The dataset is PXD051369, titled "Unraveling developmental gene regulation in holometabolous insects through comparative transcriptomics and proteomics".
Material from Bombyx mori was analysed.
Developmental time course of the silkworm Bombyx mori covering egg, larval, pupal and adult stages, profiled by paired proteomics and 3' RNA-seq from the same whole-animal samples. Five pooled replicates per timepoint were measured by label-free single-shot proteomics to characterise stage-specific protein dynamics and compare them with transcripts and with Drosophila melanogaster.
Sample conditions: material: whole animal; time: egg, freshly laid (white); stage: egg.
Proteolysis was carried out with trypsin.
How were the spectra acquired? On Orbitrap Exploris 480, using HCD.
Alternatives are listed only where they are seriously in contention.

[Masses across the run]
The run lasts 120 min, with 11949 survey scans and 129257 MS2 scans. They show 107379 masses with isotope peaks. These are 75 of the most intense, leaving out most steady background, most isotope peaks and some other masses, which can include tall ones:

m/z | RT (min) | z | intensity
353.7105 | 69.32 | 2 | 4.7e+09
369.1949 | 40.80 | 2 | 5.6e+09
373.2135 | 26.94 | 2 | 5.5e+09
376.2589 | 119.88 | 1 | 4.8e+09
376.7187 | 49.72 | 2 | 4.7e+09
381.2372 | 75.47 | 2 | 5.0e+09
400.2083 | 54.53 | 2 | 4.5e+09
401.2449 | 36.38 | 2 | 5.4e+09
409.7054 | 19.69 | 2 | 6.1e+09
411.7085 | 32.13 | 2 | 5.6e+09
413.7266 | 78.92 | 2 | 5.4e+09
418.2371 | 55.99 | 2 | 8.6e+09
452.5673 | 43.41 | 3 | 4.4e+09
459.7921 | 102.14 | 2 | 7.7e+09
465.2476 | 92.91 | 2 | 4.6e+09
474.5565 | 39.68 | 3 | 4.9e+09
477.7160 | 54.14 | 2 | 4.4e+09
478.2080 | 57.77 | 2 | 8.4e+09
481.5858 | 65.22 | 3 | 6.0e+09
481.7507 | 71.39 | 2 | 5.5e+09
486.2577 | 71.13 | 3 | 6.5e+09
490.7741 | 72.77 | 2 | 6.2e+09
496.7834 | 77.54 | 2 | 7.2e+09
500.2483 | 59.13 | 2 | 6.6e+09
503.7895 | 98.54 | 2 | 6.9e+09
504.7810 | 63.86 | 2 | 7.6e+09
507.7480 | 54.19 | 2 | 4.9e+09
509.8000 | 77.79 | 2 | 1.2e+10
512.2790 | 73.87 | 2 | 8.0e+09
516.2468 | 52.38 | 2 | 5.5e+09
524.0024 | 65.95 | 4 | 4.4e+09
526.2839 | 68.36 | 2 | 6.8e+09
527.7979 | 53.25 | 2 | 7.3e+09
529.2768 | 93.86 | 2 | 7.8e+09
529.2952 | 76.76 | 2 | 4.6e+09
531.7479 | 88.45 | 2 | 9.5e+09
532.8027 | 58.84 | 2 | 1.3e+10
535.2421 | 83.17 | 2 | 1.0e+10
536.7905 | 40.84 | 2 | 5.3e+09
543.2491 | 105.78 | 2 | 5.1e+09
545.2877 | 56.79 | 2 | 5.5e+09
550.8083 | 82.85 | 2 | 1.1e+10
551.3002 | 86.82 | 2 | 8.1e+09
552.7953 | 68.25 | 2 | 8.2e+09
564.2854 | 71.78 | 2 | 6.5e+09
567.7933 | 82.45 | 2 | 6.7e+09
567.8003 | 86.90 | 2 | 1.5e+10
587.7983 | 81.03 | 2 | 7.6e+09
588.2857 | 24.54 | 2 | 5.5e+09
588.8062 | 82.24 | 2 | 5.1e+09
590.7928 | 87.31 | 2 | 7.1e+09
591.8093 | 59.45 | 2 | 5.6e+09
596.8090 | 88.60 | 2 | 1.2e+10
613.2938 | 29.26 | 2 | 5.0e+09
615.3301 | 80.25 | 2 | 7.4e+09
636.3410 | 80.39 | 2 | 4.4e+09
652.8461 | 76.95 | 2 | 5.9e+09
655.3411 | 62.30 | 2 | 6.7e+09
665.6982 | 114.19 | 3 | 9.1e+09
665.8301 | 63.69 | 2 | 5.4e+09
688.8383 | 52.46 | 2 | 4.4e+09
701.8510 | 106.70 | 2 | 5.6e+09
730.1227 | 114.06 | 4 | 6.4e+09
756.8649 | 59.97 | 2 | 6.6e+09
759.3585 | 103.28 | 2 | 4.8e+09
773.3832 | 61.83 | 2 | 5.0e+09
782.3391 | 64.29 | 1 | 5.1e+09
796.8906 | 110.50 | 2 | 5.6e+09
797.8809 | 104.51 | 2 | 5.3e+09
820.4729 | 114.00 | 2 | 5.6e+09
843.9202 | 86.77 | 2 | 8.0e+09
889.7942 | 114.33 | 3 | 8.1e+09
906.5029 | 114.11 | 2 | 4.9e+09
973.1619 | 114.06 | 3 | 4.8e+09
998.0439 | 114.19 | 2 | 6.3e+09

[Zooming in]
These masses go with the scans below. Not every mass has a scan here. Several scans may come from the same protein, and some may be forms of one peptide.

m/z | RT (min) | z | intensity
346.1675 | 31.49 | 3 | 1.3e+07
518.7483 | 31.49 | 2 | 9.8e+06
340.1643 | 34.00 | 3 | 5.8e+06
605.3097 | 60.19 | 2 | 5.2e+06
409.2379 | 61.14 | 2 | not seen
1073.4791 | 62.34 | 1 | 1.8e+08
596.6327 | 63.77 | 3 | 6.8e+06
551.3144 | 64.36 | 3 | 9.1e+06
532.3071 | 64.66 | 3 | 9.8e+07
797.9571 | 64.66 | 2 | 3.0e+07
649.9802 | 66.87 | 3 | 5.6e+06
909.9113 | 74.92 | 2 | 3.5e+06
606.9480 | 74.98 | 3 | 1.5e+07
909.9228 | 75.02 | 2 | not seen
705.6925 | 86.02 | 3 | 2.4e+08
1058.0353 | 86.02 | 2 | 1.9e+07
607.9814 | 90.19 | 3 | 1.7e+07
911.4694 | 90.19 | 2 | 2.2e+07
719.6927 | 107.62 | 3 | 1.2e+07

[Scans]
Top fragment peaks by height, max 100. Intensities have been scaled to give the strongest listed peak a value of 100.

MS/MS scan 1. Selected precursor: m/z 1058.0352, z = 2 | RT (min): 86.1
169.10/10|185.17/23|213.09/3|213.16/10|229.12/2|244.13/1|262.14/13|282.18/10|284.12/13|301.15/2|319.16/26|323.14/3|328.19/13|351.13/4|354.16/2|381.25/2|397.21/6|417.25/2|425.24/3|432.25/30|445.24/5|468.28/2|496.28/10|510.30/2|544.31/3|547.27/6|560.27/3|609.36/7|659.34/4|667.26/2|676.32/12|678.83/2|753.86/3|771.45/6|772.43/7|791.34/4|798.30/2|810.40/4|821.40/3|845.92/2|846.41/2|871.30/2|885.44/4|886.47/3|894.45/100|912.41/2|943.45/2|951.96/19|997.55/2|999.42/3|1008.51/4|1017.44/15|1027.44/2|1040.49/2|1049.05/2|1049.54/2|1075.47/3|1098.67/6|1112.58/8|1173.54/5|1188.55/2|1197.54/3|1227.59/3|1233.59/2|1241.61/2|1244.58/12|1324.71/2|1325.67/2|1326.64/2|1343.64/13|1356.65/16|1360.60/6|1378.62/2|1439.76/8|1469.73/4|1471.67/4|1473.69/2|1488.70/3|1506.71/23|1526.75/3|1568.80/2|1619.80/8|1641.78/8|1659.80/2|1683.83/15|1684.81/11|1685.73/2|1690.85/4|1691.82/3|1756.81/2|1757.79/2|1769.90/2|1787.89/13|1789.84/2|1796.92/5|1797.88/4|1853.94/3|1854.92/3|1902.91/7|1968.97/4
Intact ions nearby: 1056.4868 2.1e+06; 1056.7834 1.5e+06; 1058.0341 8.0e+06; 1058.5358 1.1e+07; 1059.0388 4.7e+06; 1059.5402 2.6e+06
ID: VIDPALYVARPEDEDLGDK, 99%
Protein: RNA helicase (A0A8R2LZM7)
Peak assignments: 169.10 = internal PA, 185.17 = a(2), 213.09 = internal DP, 213.16 = b(2), 229.12 = internal ID, 244.13 = y(2)-H2O, 262.14 = y(2), 282.18 = internal PAL, 284.12 = internal DPA, 301.15 = y(3)-H2O, 319.16 = y(3), 328.19 = b(3), 397.21 = internal IDPA, 425.24 = b(4), 432.25 = y(4), 445.24 = internal PALY, 468.28 = a(5), 496.28 = b(5), 544.31 = internal PALYV, 547.27 = y(5), 609.36 = b(6), 676.32 = y(6), 753.86 = y(13)^2+, 772.43 = b(7), 791.34 = y(7), 810.40 = y(14)^2+, 845.92 = y(15)^2+, 885.44 = y(16)-H2O^2+, 894.45 = y(16)^2+, 943.45 = y(17)-NH3^2+, 951.96 = y(17)^2+, 999.42 = y(9)-H2O, 1008.51 = y(18)^2+, 1017.44 = y(9), 1173.54 = y(10), 1244.58 = y(11), 1343.64 = y(12), 1439.76 = b(13), 1488.70 = y(13)-H2O, 1506.71 = y(13), 1568.80 = b(14), 1619.80 = y(14), 1683.83 = b(15), 1690.85 = y(15), 1787.89 = y(16), 1796.92 = b(16), 1853.94 = b(17), 1902.91 = y(17), 1968.97 = b(18)

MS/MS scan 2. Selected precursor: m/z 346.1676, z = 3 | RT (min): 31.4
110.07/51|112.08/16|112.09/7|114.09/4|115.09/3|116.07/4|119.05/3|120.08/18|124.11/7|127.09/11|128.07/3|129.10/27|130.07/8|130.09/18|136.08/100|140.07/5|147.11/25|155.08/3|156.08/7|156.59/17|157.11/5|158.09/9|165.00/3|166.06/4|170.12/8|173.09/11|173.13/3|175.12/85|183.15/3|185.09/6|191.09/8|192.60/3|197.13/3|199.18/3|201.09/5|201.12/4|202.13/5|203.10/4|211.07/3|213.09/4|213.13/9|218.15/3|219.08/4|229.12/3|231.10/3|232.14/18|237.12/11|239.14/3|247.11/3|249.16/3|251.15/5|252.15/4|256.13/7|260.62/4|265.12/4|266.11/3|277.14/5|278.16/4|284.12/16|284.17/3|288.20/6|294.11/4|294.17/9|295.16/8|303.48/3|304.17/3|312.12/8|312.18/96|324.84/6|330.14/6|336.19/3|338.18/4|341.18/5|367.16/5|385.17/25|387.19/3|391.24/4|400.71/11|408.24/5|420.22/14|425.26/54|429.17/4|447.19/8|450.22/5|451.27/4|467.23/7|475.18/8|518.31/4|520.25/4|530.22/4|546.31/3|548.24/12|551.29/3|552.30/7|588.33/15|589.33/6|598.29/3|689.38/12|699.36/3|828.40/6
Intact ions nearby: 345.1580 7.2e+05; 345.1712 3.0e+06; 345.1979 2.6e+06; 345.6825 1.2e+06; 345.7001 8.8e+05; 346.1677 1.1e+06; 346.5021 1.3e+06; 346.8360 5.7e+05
ID: M(ox)AETYLHR, 99%
Protein: RNA helicase (A0A8R2LZM7)
Peak assignments: 110.07 = imm. H, 112.09 = imm. R-NH3, 136.08 = imm. Y, 155.08 = b(2)-CH4SO, 156.59 = y(2)^2+, 157.11 = y(1)-H2O, 158.09 = y(1)-NH3, 173.09 = internal AE-CO, 175.12 = y(1), 191.09 = a(2), 201.09 = internal AE, 203.10 = internal ET-CO, 213.09 = internal ET-H2O, 213.13 = y(3)^2+, 219.08 = b(2), 231.10 = internal ET, 237.12 = internal TY-CO, 247.11 = internal TY-H2O, 251.15 = internal LH, 265.12 = internal TY, 284.12 = b(3)-CH4SO, 294.17 = y(2)-H2O, 295.16 = y(2)-NH3, 312.18 = y(2), 324.84 = precursor-CH4SO^3+, 336.19 = y(5)-H2O^2+, 385.17 = b(4)-CH4SO, 400.71 = y(6)-H2O^2+, 408.24 = y(3)-NH3, 425.26 = y(3), 548.24 = b(5)-CH4SO, 588.33 = y(4), 689.38 = y(5)

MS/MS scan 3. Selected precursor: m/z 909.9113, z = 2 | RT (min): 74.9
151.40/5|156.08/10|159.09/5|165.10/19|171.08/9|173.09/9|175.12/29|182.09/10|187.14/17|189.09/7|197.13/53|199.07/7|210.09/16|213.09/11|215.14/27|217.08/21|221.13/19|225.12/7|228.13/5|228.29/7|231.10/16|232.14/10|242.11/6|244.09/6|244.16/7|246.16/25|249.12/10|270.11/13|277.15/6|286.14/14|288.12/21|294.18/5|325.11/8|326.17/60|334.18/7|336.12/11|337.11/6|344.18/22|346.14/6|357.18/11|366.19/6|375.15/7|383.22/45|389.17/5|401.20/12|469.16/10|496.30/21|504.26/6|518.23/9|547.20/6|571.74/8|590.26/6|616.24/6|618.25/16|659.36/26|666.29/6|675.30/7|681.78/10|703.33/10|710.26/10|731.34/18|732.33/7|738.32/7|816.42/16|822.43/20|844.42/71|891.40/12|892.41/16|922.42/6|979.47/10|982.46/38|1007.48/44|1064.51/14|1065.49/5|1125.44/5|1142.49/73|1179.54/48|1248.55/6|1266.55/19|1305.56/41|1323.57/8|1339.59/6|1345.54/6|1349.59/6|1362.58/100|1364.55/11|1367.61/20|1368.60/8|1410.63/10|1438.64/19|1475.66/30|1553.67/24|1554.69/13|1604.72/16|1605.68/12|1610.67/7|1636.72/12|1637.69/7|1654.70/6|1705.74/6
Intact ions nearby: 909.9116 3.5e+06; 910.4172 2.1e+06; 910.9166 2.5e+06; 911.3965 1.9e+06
ID: ITELGYC(cam)C(cam)YYIHAR, 90%
Protein: RNA helicase (A0A8R2LZM7)
Peak assignments: 175.12 = y(1), 187.14 = a(2), 197.13 = b(2)-H2O, 213.09 = internal TE-H2O, 215.14 = b(2), 231.10 = internal TE, 246.16 = y(2), 277.15 = internal YI, 326.17 = b(3)-H2O, 334.18 = internal LGY, 344.18 = b(3), 366.19 = y(3)-NH3, 383.22 = y(3), 496.30 = y(4), 571.74 = y(8)^2+, 659.36 = y(5), 681.78 = y(10)^2+, 822.43 = y(6), 982.46 = y(7), 1142.49 = y(8), 1305.56 = y(9), 1345.54 = y(10)-NH3, 1362.58 = y(10), 1475.66 = y(11), 1604.72 = y(12), 1705.74 = y(13)

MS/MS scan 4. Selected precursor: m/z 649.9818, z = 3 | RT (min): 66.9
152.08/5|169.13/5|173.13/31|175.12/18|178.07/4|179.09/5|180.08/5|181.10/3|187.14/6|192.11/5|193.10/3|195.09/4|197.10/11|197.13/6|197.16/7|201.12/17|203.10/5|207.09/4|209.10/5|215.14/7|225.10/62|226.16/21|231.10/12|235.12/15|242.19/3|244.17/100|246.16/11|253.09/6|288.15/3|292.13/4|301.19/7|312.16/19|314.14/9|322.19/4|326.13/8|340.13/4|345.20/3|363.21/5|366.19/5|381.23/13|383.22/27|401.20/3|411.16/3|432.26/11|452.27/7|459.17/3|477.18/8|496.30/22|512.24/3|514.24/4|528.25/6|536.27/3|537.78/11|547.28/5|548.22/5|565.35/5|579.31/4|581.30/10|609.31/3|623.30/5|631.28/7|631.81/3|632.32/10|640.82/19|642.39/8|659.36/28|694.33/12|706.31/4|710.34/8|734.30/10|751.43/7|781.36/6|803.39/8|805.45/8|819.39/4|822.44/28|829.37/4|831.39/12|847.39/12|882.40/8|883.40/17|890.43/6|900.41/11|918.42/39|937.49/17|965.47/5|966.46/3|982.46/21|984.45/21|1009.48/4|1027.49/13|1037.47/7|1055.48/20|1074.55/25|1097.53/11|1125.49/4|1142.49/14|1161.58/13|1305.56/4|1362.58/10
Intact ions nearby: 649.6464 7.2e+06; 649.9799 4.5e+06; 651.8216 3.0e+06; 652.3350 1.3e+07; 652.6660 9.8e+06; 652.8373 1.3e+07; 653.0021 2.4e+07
ID: KITELGYC(cam)C(cam)YYIHAR picked at isotope +1, 99%
Protein: RNA helicase (A0A8R2LZM7)
Peak assignments: 175.12 = y(1), 192.11 = y(3)^2+, 242.19 = b(2), 246.16 = y(2), 366.19 = y(3)-NH3, 383.22 = y(3), 401.20 = internal TELG, 496.30 = y(4), 642.39 = b(6), 659.36 = y(5), 805.45 = b(7), 937.49 = a(8), 965.47 = b(8), 982.46 = y(7), 1142.49 = y(8), 1305.56 = y(9), 1362.58 = y(10)

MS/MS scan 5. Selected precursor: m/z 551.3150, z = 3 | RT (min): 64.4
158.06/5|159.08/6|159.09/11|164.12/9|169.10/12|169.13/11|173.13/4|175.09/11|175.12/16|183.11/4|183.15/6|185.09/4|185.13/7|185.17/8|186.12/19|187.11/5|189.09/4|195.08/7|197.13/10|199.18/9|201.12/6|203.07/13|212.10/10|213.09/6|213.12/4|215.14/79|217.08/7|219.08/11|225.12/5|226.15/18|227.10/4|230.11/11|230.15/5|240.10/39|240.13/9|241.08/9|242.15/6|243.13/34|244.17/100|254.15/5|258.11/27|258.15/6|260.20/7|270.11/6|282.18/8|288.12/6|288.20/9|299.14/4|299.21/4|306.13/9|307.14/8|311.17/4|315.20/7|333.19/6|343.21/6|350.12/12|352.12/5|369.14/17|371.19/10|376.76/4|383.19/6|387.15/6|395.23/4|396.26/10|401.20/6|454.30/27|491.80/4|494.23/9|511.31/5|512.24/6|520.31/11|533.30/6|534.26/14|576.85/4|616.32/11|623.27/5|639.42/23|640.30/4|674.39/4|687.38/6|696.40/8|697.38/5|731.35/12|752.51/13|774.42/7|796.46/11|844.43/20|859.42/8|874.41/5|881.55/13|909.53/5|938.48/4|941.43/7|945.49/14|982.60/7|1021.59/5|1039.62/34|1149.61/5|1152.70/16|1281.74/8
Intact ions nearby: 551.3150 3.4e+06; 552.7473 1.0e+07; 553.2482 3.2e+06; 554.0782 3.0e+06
ID: IEQELGTEIK(cam)PIPK, 90%
Protein: RNA helicase (A0A8R2LZM7)
Peak assignments: 215.14 = a(2), 225.12 = b(2)-H2O, 226.15 = y(2)-H2O, 243.13 = b(2), 244.17 = y(2), 270.11 = internal GTE-H2O, 288.12 = internal GTE, 369.14 = internal EQE-H2O, 371.19 = b(3), 376.76 = y(6)^2+, 387.15 = internal EQE, 396.26 = internal IK(cam)P, 401.20 = internal ELGT, 454.30 = y(4), 491.80 = y(8)^2+, 511.31 = y(9)-H2O^2+, 520.31 = y(9)^2+, 576.85 = y(10)^2+, 639.42 = y(5), 696.40 = y(12)-H2O^2+, 752.51 = y(6), 881.55 = y(7), 982.60 = y(8), 1039.62 = y(9), 1152.70 = y(10), 1281.74 = y(11)

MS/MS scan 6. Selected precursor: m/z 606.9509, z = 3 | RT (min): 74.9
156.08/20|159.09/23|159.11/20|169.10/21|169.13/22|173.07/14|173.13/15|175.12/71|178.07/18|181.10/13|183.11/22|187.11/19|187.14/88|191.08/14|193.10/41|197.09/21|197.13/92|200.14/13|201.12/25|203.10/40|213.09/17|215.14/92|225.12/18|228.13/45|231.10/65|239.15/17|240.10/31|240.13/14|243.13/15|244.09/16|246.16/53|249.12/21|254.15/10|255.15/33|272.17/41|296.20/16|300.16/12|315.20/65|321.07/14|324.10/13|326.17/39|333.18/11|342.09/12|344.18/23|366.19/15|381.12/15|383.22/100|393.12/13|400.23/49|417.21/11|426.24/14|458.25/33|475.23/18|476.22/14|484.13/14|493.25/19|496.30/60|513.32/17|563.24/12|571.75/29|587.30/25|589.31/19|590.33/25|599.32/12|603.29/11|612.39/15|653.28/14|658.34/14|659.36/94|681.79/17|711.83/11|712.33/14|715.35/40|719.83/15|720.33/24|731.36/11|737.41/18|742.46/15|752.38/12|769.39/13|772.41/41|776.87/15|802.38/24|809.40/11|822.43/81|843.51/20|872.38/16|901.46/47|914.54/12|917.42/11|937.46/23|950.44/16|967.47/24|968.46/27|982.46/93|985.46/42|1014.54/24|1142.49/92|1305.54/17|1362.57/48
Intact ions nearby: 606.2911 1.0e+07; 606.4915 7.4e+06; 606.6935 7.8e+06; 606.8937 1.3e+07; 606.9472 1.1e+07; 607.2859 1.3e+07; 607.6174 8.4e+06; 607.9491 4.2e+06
The same neutral mass as scan 3, at another charge and at about the same time. The peaks in common include scan 3's y(5), y(6), y(7), y(8), y(8)^2+, y(9), y(10) and y(10)^2+.
ID: ITELGYC(cam)C(cam)YYIHAR, 99%
Protein: RNA helicase (A0A8R2LZM7)
Peak assignments: 175.12 = y(1), 187.14 = a(2), 197.13 = b(2)-H2O, 215.14 = b(2), 246.16 = y(2), 300.16 = internal ELG, 326.17 = b(3)-H2O, 344.18 = b(3), 366.19 = y(3)-NH3, 381.12 = internal GYC(cam), 383.22 = y(3), 484.13 = internal YC(cam)C(cam), 496.30 = y(4), 563.24 = y(8)-NH3^2+, 571.75 = y(8)^2+, 653.28 = y(9)^2+, 659.36 = y(5), 681.79 = y(10)^2+, 822.43 = y(6), 982.46 = y(7), 1142.49 = y(8), 1305.54 = y(9), 1362.57 = y(10)

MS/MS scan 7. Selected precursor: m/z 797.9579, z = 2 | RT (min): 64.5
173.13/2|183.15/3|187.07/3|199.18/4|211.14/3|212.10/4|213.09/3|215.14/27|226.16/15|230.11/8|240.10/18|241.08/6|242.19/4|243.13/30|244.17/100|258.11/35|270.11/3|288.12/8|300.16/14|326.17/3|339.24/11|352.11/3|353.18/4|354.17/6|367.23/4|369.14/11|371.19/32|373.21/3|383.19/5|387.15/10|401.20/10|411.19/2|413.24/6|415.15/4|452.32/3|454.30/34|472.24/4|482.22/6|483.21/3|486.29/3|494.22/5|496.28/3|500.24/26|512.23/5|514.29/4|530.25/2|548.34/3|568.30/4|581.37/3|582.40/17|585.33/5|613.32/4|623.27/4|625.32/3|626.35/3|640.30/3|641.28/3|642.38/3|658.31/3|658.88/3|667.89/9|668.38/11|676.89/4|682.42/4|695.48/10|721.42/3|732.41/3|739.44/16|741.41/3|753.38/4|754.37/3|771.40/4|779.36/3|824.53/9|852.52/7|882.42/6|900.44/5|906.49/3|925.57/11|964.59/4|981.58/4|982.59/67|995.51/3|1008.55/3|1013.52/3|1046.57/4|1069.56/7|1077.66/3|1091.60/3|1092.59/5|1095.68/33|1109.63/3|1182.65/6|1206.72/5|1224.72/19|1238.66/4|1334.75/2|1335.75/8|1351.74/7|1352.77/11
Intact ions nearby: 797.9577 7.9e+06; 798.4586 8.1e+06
Compared with scan 5, this peptide measures about 57.02 Da lighter. Shared peaks include that scan's b(2), b(3), y(2) and y(4). Shifted by that mass: scan 5's y(5) to 582.40, y(6) to 695.48, y(7) to 824.53, y(8) to 925.57, y(9) to 982.59.
ID: IEQELGTEIKPIPK, 99%
Protein: RNA helicase (A0A8R2LZM7)
Peak assignments: 183.15 = internal PI-CO, 211.14 = internal PI, 215.14 = a(2), 226.16 = y(2)-H2O, 230.11 = internal EQ-CO, 240.10 = internal EQ-H2O, 242.19 = internal IK, 243.13 = b(2), 244.17 = y(2), 258.11 = internal EQ, 270.11 = internal GTE-H2O, 288.12 = internal GTE, 300.16 = internal ELG, 339.24 = y(3)-H2O, 353.18 = b(3)-H2O, 354.17 = b(3)-NH3, 369.14 = internal EQE-H2O, 371.19 = b(3), 387.15 = internal EQE, 401.20 = internal ELGT, 452.32 = internal IKPI, 454.30 = y(4), 472.24 = a(4), 482.22 = b(4)-H2O, 483.21 = b(4)-NH3, 500.24 = b(4), 548.34 = y(10)^2+, 582.40 = y(5), 613.32 = b(5), 667.89 = y(12)-H2O^2+, 668.38 = y(12)-NH3^2+, 676.89 = y(12)^2+, 695.48 = y(6), 732.41 = y(13)-H2O^2+, 741.41 = y(13)^2+, 753.38 = b(7)-H2O, 754.37 = b(7)-NH3, 824.53 = y(7), 882.42 = b(8)-H2O, 900.44 = b(8), 925.57 = y(8), 964.59 = y(9)-H2O, 982.59 = y(9), 995.51 = b(9)-H2O, 1013.52 = b(9), 1077.66 = y(10)-H2O, 1095.68 = y(10), 1206.72 = y(11)-H2O, 1224.72 = y(11), 1238.66 = b(11), 1335.75 = y(12)-NH3, 1351.74 = b(12), 1352.77 = y(12)

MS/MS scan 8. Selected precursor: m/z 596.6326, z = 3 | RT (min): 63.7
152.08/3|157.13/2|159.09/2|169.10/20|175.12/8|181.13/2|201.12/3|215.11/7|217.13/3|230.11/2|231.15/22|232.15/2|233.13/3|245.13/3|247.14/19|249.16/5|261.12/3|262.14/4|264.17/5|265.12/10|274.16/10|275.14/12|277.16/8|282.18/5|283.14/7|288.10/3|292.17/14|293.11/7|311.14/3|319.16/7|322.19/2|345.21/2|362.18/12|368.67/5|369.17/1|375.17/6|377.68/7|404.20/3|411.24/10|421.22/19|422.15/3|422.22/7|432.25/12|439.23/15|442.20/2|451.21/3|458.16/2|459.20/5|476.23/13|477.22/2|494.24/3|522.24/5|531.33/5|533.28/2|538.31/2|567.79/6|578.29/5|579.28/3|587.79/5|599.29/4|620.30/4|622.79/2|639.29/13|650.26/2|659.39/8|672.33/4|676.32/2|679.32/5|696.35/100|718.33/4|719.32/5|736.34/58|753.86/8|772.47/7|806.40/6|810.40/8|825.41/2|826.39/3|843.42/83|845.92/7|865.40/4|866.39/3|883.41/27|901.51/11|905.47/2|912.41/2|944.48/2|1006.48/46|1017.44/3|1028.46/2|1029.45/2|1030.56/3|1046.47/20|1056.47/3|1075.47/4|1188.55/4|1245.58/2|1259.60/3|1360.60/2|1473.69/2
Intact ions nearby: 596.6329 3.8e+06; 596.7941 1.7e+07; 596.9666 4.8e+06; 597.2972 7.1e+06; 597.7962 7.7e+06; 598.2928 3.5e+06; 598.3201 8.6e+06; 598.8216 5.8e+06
Against scan 1, the neutral mass is about 327.18 Da lighter. Recurring here: that scan's y(2), y(3), y(4), y(6), y(9), y(13)^2+, y(14)^2+ and y(15)^2+. Shifted by that mass: that scan's b(5) to 169.10 (b(2) here), b(6) to 282.18 (b(3) here).
ID: PALYVARPEDEDLGDK, 90%
Protein: RNA helicase (A0A8R2LZM7)
Peak assignments: 169.10 = b(2), 262.14 = y(2), 264.17 = b(3)-H2O, 282.18 = b(3), 319.16 = y(3), 432.25 = y(4), 622.79 = y(11)^2+, 672.33 = y(12)^2+, 676.32 = y(6), 753.86 = y(13)^2+, 810.40 = y(14)^2+, 845.92 = y(15)^2+, 1017.44 = y(9)

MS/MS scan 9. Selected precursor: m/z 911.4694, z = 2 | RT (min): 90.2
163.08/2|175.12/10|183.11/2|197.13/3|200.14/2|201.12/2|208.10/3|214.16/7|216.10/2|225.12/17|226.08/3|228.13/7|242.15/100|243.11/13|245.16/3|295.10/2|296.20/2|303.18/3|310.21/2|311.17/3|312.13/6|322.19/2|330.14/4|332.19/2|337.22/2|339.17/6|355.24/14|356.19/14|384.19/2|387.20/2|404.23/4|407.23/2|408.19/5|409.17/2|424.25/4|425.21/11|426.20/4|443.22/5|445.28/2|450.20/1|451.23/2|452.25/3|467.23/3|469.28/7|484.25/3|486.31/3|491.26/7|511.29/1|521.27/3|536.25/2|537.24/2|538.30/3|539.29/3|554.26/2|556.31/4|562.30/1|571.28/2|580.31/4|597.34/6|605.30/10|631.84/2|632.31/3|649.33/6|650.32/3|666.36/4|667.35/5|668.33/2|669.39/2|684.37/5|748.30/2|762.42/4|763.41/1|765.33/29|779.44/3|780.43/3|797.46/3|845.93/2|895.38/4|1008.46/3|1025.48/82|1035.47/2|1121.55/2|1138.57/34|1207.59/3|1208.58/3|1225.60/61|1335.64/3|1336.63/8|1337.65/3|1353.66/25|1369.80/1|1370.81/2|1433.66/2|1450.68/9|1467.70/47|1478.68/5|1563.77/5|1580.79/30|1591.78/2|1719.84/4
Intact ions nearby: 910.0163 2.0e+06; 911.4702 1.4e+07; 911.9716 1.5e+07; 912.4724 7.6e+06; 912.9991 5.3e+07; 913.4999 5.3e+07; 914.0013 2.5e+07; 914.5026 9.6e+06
ID: LQINQSIIFC(cam)NSTQR, 99%
Protein: RNA helicase (A0A8R2LZM7)
Peak assignments: 175.12 = y(1), 183.11 = internal SI-H2O, 200.14 = internal IN-CO, 201.12 = internal SI, 214.16 = a(2), 216.10 = internal QS, 225.12 = b(2)-NH3, 228.13 = internal IN, 242.15 = b(2), 243.11 = internal NQ, 303.18 = y(2), 312.13 = internal NQS-H2O, 330.14 = internal NQS, 337.22 = b(3)-H2O, 355.24 = b(3), 356.19 = internal QIN, 387.20 = y(3)-NH3, 404.23 = y(3), 443.22 = internal INQS, 452.25 = b(4)-NH3, 469.28 = b(4), 484.25 = internal QINQ, 491.26 = y(4), 580.31 = b(5)-NH3, 597.34 = b(5), 605.30 = y(5), 666.36 = b(6)-H2O, 667.35 = b(6)-NH3, 668.33 = y(11)-H2O^2+, 684.37 = b(6), 748.30 = y(6)-NH3, 765.33 = y(6), 779.44 = b(7)-H2O, 780.43 = b(7)-NH3, 797.46 = b(7), 845.93 = y(14)-H2O^2+, 895.38 = y(7)-NH3, 1008.46 = y(8)-NH3, 1025.48 = y(8), 1121.55 = y(9)-NH3, 1138.57 = y(9), 1207.59 = y(10)-H2O, 1208.58 = y(10)-NH3, 1225.60 = y(10), 1336.63 = y(11)-NH3, 1353.66 = y(11), 1450.68 = y(12)-NH3, 1467.70 = y(12), 1563.77 = y(13)-NH3, 1580.79 = y(13)
Another precursor seems to contribute: ALHEPERPFLAILGGAK [z=2] - 322.19 = b(3), 332.19 = y(4), 445.28 = y(5), 451.23 = b(4)

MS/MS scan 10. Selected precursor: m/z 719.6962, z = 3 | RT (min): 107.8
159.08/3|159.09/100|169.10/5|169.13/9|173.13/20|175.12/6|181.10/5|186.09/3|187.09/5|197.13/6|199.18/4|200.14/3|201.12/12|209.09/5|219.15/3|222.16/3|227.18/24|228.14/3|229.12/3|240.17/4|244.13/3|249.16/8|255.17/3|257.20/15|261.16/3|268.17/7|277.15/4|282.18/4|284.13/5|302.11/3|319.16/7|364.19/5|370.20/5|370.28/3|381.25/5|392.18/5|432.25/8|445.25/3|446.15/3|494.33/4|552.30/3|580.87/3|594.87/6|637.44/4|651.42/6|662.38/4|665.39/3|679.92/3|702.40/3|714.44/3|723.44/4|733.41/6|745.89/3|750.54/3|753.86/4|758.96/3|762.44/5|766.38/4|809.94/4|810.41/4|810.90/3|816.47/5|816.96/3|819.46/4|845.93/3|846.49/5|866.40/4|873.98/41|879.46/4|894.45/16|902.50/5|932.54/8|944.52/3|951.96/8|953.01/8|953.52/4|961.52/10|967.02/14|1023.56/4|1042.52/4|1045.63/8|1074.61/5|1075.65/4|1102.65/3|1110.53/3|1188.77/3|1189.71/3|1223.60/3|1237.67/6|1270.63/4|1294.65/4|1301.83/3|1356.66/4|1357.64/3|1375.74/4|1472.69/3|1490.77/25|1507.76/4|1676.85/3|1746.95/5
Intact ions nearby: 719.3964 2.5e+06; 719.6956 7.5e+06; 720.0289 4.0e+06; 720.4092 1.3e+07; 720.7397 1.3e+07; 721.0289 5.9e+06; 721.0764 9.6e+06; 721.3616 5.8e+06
ID: (ac)-VIDPALYVARPEDEDLGDK, 35%
Protein: RNA helicase (A0A8R2LZM7), if the peptide is right
Peak assignments: 227.18 = a(2), 244.13 = y(2)-H2O, 255.17 = b(2), 319.16 = y(3), 370.20 = b(3), 432.25 = y(4), 753.86 = y(13)^2+, 810.41 = y(14)^2+, 845.93 = y(15)^2+, 894.45 = y(16)^2+, 951.96 = y(17)^2+

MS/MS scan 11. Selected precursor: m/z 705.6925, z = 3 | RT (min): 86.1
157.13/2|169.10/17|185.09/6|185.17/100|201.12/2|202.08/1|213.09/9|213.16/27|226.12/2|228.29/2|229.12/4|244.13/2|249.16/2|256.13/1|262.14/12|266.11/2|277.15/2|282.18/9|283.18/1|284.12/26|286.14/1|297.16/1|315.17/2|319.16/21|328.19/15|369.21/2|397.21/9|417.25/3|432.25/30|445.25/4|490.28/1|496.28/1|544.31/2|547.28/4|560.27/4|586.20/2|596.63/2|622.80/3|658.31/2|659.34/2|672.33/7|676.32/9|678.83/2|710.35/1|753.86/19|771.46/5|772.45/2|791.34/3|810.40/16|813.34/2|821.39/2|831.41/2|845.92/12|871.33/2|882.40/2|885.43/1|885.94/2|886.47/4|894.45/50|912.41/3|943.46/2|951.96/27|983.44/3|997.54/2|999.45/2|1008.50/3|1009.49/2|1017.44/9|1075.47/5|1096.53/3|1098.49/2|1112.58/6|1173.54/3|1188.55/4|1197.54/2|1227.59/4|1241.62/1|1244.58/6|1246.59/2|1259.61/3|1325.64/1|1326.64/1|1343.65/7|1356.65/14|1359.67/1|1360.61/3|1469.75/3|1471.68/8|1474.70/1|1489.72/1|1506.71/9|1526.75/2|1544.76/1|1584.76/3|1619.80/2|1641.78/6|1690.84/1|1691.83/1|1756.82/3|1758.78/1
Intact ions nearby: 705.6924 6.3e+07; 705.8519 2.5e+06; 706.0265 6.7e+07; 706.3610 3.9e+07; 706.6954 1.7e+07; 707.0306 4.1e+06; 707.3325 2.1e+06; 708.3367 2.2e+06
The same neutral mass as scan 1, at another charge and at about the same time. Recurring here: that scan's y(13)^2+, y(14), y(14)^2+, y(15), y(15)^2+, y(16)^2+, y(17)^2+ and y(18)^2+.
ID: VIDPALYVARPEDEDLGDK, 99%
Protein: RNA helicase (A0A8R2LZM7)
Peak assignments: 169.10 = internal PA, 185.09 = internal DP-CO, 185.17 = a(2), 201.12 = internal ID-CO, 213.09 = internal DP, 213.16 = b(2), 229.12 = internal ID, 244.13 = y(2)-H2O, 249.16 = internal LY-CO, 262.14 = y(2), 277.15 = internal LY, 282.18 = internal PAL, 284.12 = internal DPA, 286.14 = internal DLG, 319.16 = y(3), 328.19 = b(3), 397.21 = internal IDPA, 432.25 = y(4), 445.25 = internal PALY, 490.28 = internal YVAR, 496.28 = b(5), 544.31 = internal PALYV, 547.28 = y(5), 586.20 = internal PEDED, 596.63 = y(16)^3+, 622.80 = y(11)^2+, 658.31 = y(6)-H2O, 672.33 = y(12)^2+, 676.32 = y(6), 753.86 = y(13)^2+, 791.34 = y(7), 810.40 = y(14)^2+, 845.92 = y(15)^2+, 885.94 = y(16)-NH3^2+, 894.45 = y(16)^2+, 951.96 = y(17)^2+, 1008.50 = y(18)^2+, 1017.44 = y(9), 1173.54 = y(10), 1244.58 = y(11), 1325.64 = y(12)-H2O, 1326.64 = y(12)-H2O isotope, 1343.65 = y(12), 1506.71 = y(13), 1619.80 = y(14), 1690.84 = y(15), 1691.83 = y(15) isotope

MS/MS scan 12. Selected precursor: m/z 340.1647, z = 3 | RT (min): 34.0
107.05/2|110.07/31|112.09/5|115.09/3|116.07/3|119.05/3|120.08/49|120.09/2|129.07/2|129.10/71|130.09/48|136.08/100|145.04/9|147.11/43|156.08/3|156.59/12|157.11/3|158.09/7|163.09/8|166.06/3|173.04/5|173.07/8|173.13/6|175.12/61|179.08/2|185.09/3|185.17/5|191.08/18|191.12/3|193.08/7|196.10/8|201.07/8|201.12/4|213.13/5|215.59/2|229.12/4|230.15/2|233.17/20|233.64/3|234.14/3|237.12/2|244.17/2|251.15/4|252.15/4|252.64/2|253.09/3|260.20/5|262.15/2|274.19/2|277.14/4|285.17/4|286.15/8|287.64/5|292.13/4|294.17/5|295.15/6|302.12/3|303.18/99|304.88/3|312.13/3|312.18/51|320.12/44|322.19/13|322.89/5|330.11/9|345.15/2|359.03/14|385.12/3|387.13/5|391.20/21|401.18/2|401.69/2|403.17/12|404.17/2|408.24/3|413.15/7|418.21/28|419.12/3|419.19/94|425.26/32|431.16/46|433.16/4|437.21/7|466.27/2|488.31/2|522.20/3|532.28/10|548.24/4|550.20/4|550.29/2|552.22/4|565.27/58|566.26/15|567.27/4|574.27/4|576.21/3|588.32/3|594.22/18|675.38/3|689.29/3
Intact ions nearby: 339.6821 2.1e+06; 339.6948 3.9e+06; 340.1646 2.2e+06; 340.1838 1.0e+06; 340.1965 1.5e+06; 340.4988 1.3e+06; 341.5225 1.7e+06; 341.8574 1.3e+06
ID: M(ox)AE(-h2o)TYLHR, 45% or M(ox)AET(-h2o)YLHR, 40%
These differ only in where the modification sits.
Protein: RNA helicase (A0A8R2LZM7)
Peak assignments (best match): 110.07 = imm. H, 112.09 = imm. R-NH3, 136.08 = imm. Y, 156.59 = y(2)^2+, 157.11 = y(1)-H2O, 158.09 = y(1)-NH3, 175.12 = y(1), 191.08 = a(2), 201.07 = b(2)-H2O, 213.13 = y(3)^2+, 286.15 = y(4)-NH3^2+, 294.17 = y(2)-H2O, 295.15 = y(2)-NH3, 302.12 = a(3), 312.18 = y(2), 330.11 = b(3), 408.24 = y(3)-NH3, 413.15 = b(4)-H2O, 425.26 = y(3), 431.16 = b(4), 576.21 = b(5)-H2O, 588.32 = y(4), 594.22 = b(5), 689.29 = b(6)-H2O

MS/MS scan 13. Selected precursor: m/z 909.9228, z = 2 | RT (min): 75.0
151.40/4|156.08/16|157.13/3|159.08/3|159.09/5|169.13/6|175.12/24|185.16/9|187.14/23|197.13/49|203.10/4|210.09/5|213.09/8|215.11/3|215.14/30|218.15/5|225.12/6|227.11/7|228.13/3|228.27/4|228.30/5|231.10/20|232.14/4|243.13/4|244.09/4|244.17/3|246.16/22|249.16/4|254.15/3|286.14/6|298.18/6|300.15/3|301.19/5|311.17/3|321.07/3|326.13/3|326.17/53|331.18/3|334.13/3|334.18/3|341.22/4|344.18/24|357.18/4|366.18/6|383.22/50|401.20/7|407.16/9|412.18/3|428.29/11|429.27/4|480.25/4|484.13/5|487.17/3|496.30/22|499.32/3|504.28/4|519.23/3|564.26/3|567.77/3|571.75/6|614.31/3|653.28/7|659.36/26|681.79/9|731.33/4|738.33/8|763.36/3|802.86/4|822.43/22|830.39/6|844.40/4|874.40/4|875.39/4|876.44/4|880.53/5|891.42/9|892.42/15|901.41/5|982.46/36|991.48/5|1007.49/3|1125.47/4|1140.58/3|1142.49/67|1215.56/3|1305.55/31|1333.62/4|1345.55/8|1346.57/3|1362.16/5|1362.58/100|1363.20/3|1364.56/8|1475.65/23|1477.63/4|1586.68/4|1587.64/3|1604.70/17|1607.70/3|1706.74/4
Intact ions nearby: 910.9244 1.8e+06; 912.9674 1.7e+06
Same neutral mass as scan 6, in a different charge state and at about the same time. Shared peaks include scan 6's y(6), y(7), y(8), y(8)^2+, y(9), y(9)^2+, y(10) and y(10)^2+.
ID: ITELGYC(cam)C(cam)YYIHAR, 99%
Protein: RNA helicase (A0A8R2LZM7)
Peak assignments: 175.12 = y(1), 187.14 = a(2), 197.13 = b(2)-H2O, 203.10 = internal TE-CO, 213.09 = internal TE-H2O, 215.14 = b(2), 225.12 = internal EL-H2O, 231.10 = internal TE, 243.13 = internal EL, 246.16 = y(2), 300.15 = internal ELG, 321.07 = internal C(cam)C(cam), 326.17 = b(3)-H2O, 334.18 = internal LGY, 344.18 = b(3), 366.18 = y(3)-NH3, 383.22 = y(3), 484.13 = internal YC(cam)C(cam), 487.17 = internal C(cam)YY, 496.30 = y(4), 571.75 = y(8)^2+, 653.28 = y(9)^2+, 659.36 = y(5), 681.79 = y(10)^2+, 738.33 = y(11)^2+, 802.86 = y(12)^2+, 822.43 = y(6), 901.41 = precursor-NH3^2+, 982.46 = y(7), 1125.47 = y(8)-NH3, 1142.49 = y(8), 1305.55 = y(9), 1345.55 = y(10)-NH3, 1362.58 = y(10), 1475.65 = y(11), 1586.68 = y(12)-H2O, 1604.70 = y(12)

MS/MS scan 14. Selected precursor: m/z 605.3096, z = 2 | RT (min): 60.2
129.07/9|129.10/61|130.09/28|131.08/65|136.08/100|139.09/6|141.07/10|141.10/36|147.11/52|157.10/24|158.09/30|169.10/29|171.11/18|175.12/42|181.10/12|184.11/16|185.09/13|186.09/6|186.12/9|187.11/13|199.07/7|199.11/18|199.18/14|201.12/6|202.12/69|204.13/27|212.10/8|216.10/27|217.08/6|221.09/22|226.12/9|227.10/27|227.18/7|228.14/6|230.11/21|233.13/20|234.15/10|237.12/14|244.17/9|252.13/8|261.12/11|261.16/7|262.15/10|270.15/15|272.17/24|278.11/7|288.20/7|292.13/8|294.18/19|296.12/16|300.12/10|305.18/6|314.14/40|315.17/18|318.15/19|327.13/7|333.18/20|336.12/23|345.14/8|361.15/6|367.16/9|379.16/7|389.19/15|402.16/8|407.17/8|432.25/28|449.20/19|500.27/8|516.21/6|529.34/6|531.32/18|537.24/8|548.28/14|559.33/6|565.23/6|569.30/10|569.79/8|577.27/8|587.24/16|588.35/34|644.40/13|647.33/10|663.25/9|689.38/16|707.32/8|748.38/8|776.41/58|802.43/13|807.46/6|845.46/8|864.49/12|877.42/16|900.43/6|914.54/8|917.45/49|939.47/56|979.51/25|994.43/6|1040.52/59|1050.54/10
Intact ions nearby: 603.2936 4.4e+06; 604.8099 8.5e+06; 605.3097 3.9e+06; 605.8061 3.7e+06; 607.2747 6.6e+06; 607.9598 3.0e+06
ID: APTYSC(cam)QLIR picked at isotope +1, 99%
Protein: WD repeat-containing protein 37 (A0A8R2AKZ0)
Peak assignments: 136.08 = imm. Y, 141.10 = a(2), 158.09 = y(1)-NH3, 169.10 = b(2), 175.12 = y(1), 252.13 = b(3)-H2O, 270.15 = b(3), 288.20 = y(2), 449.20 = internal PTYS, 529.34 = y(4), 689.38 = y(5), 776.41 = y(6), 939.47 = y(7), 1040.52 = y(8)

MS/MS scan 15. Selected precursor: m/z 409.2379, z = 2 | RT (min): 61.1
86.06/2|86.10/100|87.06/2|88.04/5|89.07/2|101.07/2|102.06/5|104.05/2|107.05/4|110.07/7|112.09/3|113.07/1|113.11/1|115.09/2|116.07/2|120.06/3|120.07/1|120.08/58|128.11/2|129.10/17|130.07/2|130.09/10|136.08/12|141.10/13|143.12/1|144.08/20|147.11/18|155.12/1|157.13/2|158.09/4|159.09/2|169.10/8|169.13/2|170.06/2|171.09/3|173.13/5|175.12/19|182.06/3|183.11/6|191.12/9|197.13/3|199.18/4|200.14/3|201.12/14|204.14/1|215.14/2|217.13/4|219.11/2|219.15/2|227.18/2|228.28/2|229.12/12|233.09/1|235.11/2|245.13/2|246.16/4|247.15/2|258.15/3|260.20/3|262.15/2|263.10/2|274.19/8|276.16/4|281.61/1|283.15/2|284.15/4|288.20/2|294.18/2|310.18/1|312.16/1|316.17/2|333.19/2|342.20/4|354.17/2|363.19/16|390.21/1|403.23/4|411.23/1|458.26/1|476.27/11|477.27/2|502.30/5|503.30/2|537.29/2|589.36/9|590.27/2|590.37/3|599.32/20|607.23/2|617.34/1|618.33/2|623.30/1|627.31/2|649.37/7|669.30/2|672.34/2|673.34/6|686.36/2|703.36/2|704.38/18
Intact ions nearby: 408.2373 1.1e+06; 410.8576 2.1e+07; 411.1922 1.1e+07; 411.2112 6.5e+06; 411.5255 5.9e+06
ID: IDILSEK, 90%
Protein: WD repeat-containing protein 37 (A0A8R2AKZ0)
Peak assignments: 86.10 = imm. L/I, 88.04 = imm. D, 102.06 = imm. E, 129.10 = y(1)-H2O, 130.09 = y(1)-NH3, 147.11 = y(1), 201.12 = a(2), 229.12 = b(2), 258.15 = y(2)-H2O, 276.16 = y(2), 342.20 = b(3), 363.19 = y(3), 458.26 = y(4)-H2O, 476.27 = y(4), 589.36 = y(5), 704.38 = y(6)

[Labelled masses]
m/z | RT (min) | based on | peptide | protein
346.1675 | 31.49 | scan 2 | M(ox)AETYLHR | RNA helicase (A0A8R2LZM7)
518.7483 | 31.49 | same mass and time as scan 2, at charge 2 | M(ox)AETYLHR | RNA helicase (A0A8R2LZM7)
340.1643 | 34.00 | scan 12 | M(ox)AE(-h2o)TYLHR (site uncertain) | RNA helicase (A0A8R2LZM7)
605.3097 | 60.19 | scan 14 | APTYSC(cam)QLIR picked at isotope +1 | WD repeat-containing protein 37 (A0A8R2AKZ0)
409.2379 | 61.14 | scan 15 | IDILSEK | WD repeat-containing protein 37 (A0A8R2AKZ0)
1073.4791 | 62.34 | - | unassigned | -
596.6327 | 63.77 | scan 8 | PALYVARPEDEDLGDK | RNA helicase (A0A8R2LZM7)
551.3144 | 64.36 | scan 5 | IEQELGTEIK(cam)PIPK | RNA helicase (A0A8R2LZM7)
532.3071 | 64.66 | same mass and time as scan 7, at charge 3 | IEQELGTEIKPIPK | RNA helicase (A0A8R2LZM7)
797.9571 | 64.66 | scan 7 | IEQELGTEIKPIPK | RNA helicase (A0A8R2LZM7)
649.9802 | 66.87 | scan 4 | KITELGYC(cam)C(cam)YYIHAR picked at isotope +1 | RNA helicase (A0A8R2LZM7)
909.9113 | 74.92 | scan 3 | ITELGYC(cam)C(cam)YYIHAR | RNA helicase (A0A8R2LZM7)
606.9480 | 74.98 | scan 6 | ITELGYC(cam)C(cam)YYIHAR | RNA helicase (A0A8R2LZM7)
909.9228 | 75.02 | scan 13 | ITELGYC(cam)C(cam)YYIHAR | RNA helicase (A0A8R2LZM7)
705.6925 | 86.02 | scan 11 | VIDPALYVARPEDEDLGDK | RNA helicase (A0A8R2LZM7)
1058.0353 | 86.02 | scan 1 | VIDPALYVARPEDEDLGDK | RNA helicase (A0A8R2LZM7)
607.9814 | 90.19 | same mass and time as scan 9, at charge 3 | LQINQSIIFC(cam)NSTQR | RNA helicase (A0A8R2LZM7)
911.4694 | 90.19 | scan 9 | LQINQSIIFC(cam)NSTQR | RNA helicase (A0A8R2LZM7)
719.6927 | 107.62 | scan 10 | (ac)-VIDPALYVARPEDEDLGDK (only a guess) | RNA helicase (A0A8R2LZM7), if the peptide is right

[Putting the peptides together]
- Scans 1, 2, 3, 4, 5, 6, 7, 8, 9, 11, 12 and 13: 7 peptides of RNA helicase (A0A8R2LZM7). These scans cover residues 292-306, 313-327, 374-381 and 409-441 of its 441 residues. Scan 10 may belong here too.
- Scans 14 and 15: 2 peptides of WD repeat-containing protein 37 (A0A8R2AKZ0). These scans cover residues 64-70 and 126-135 of its 467 residues.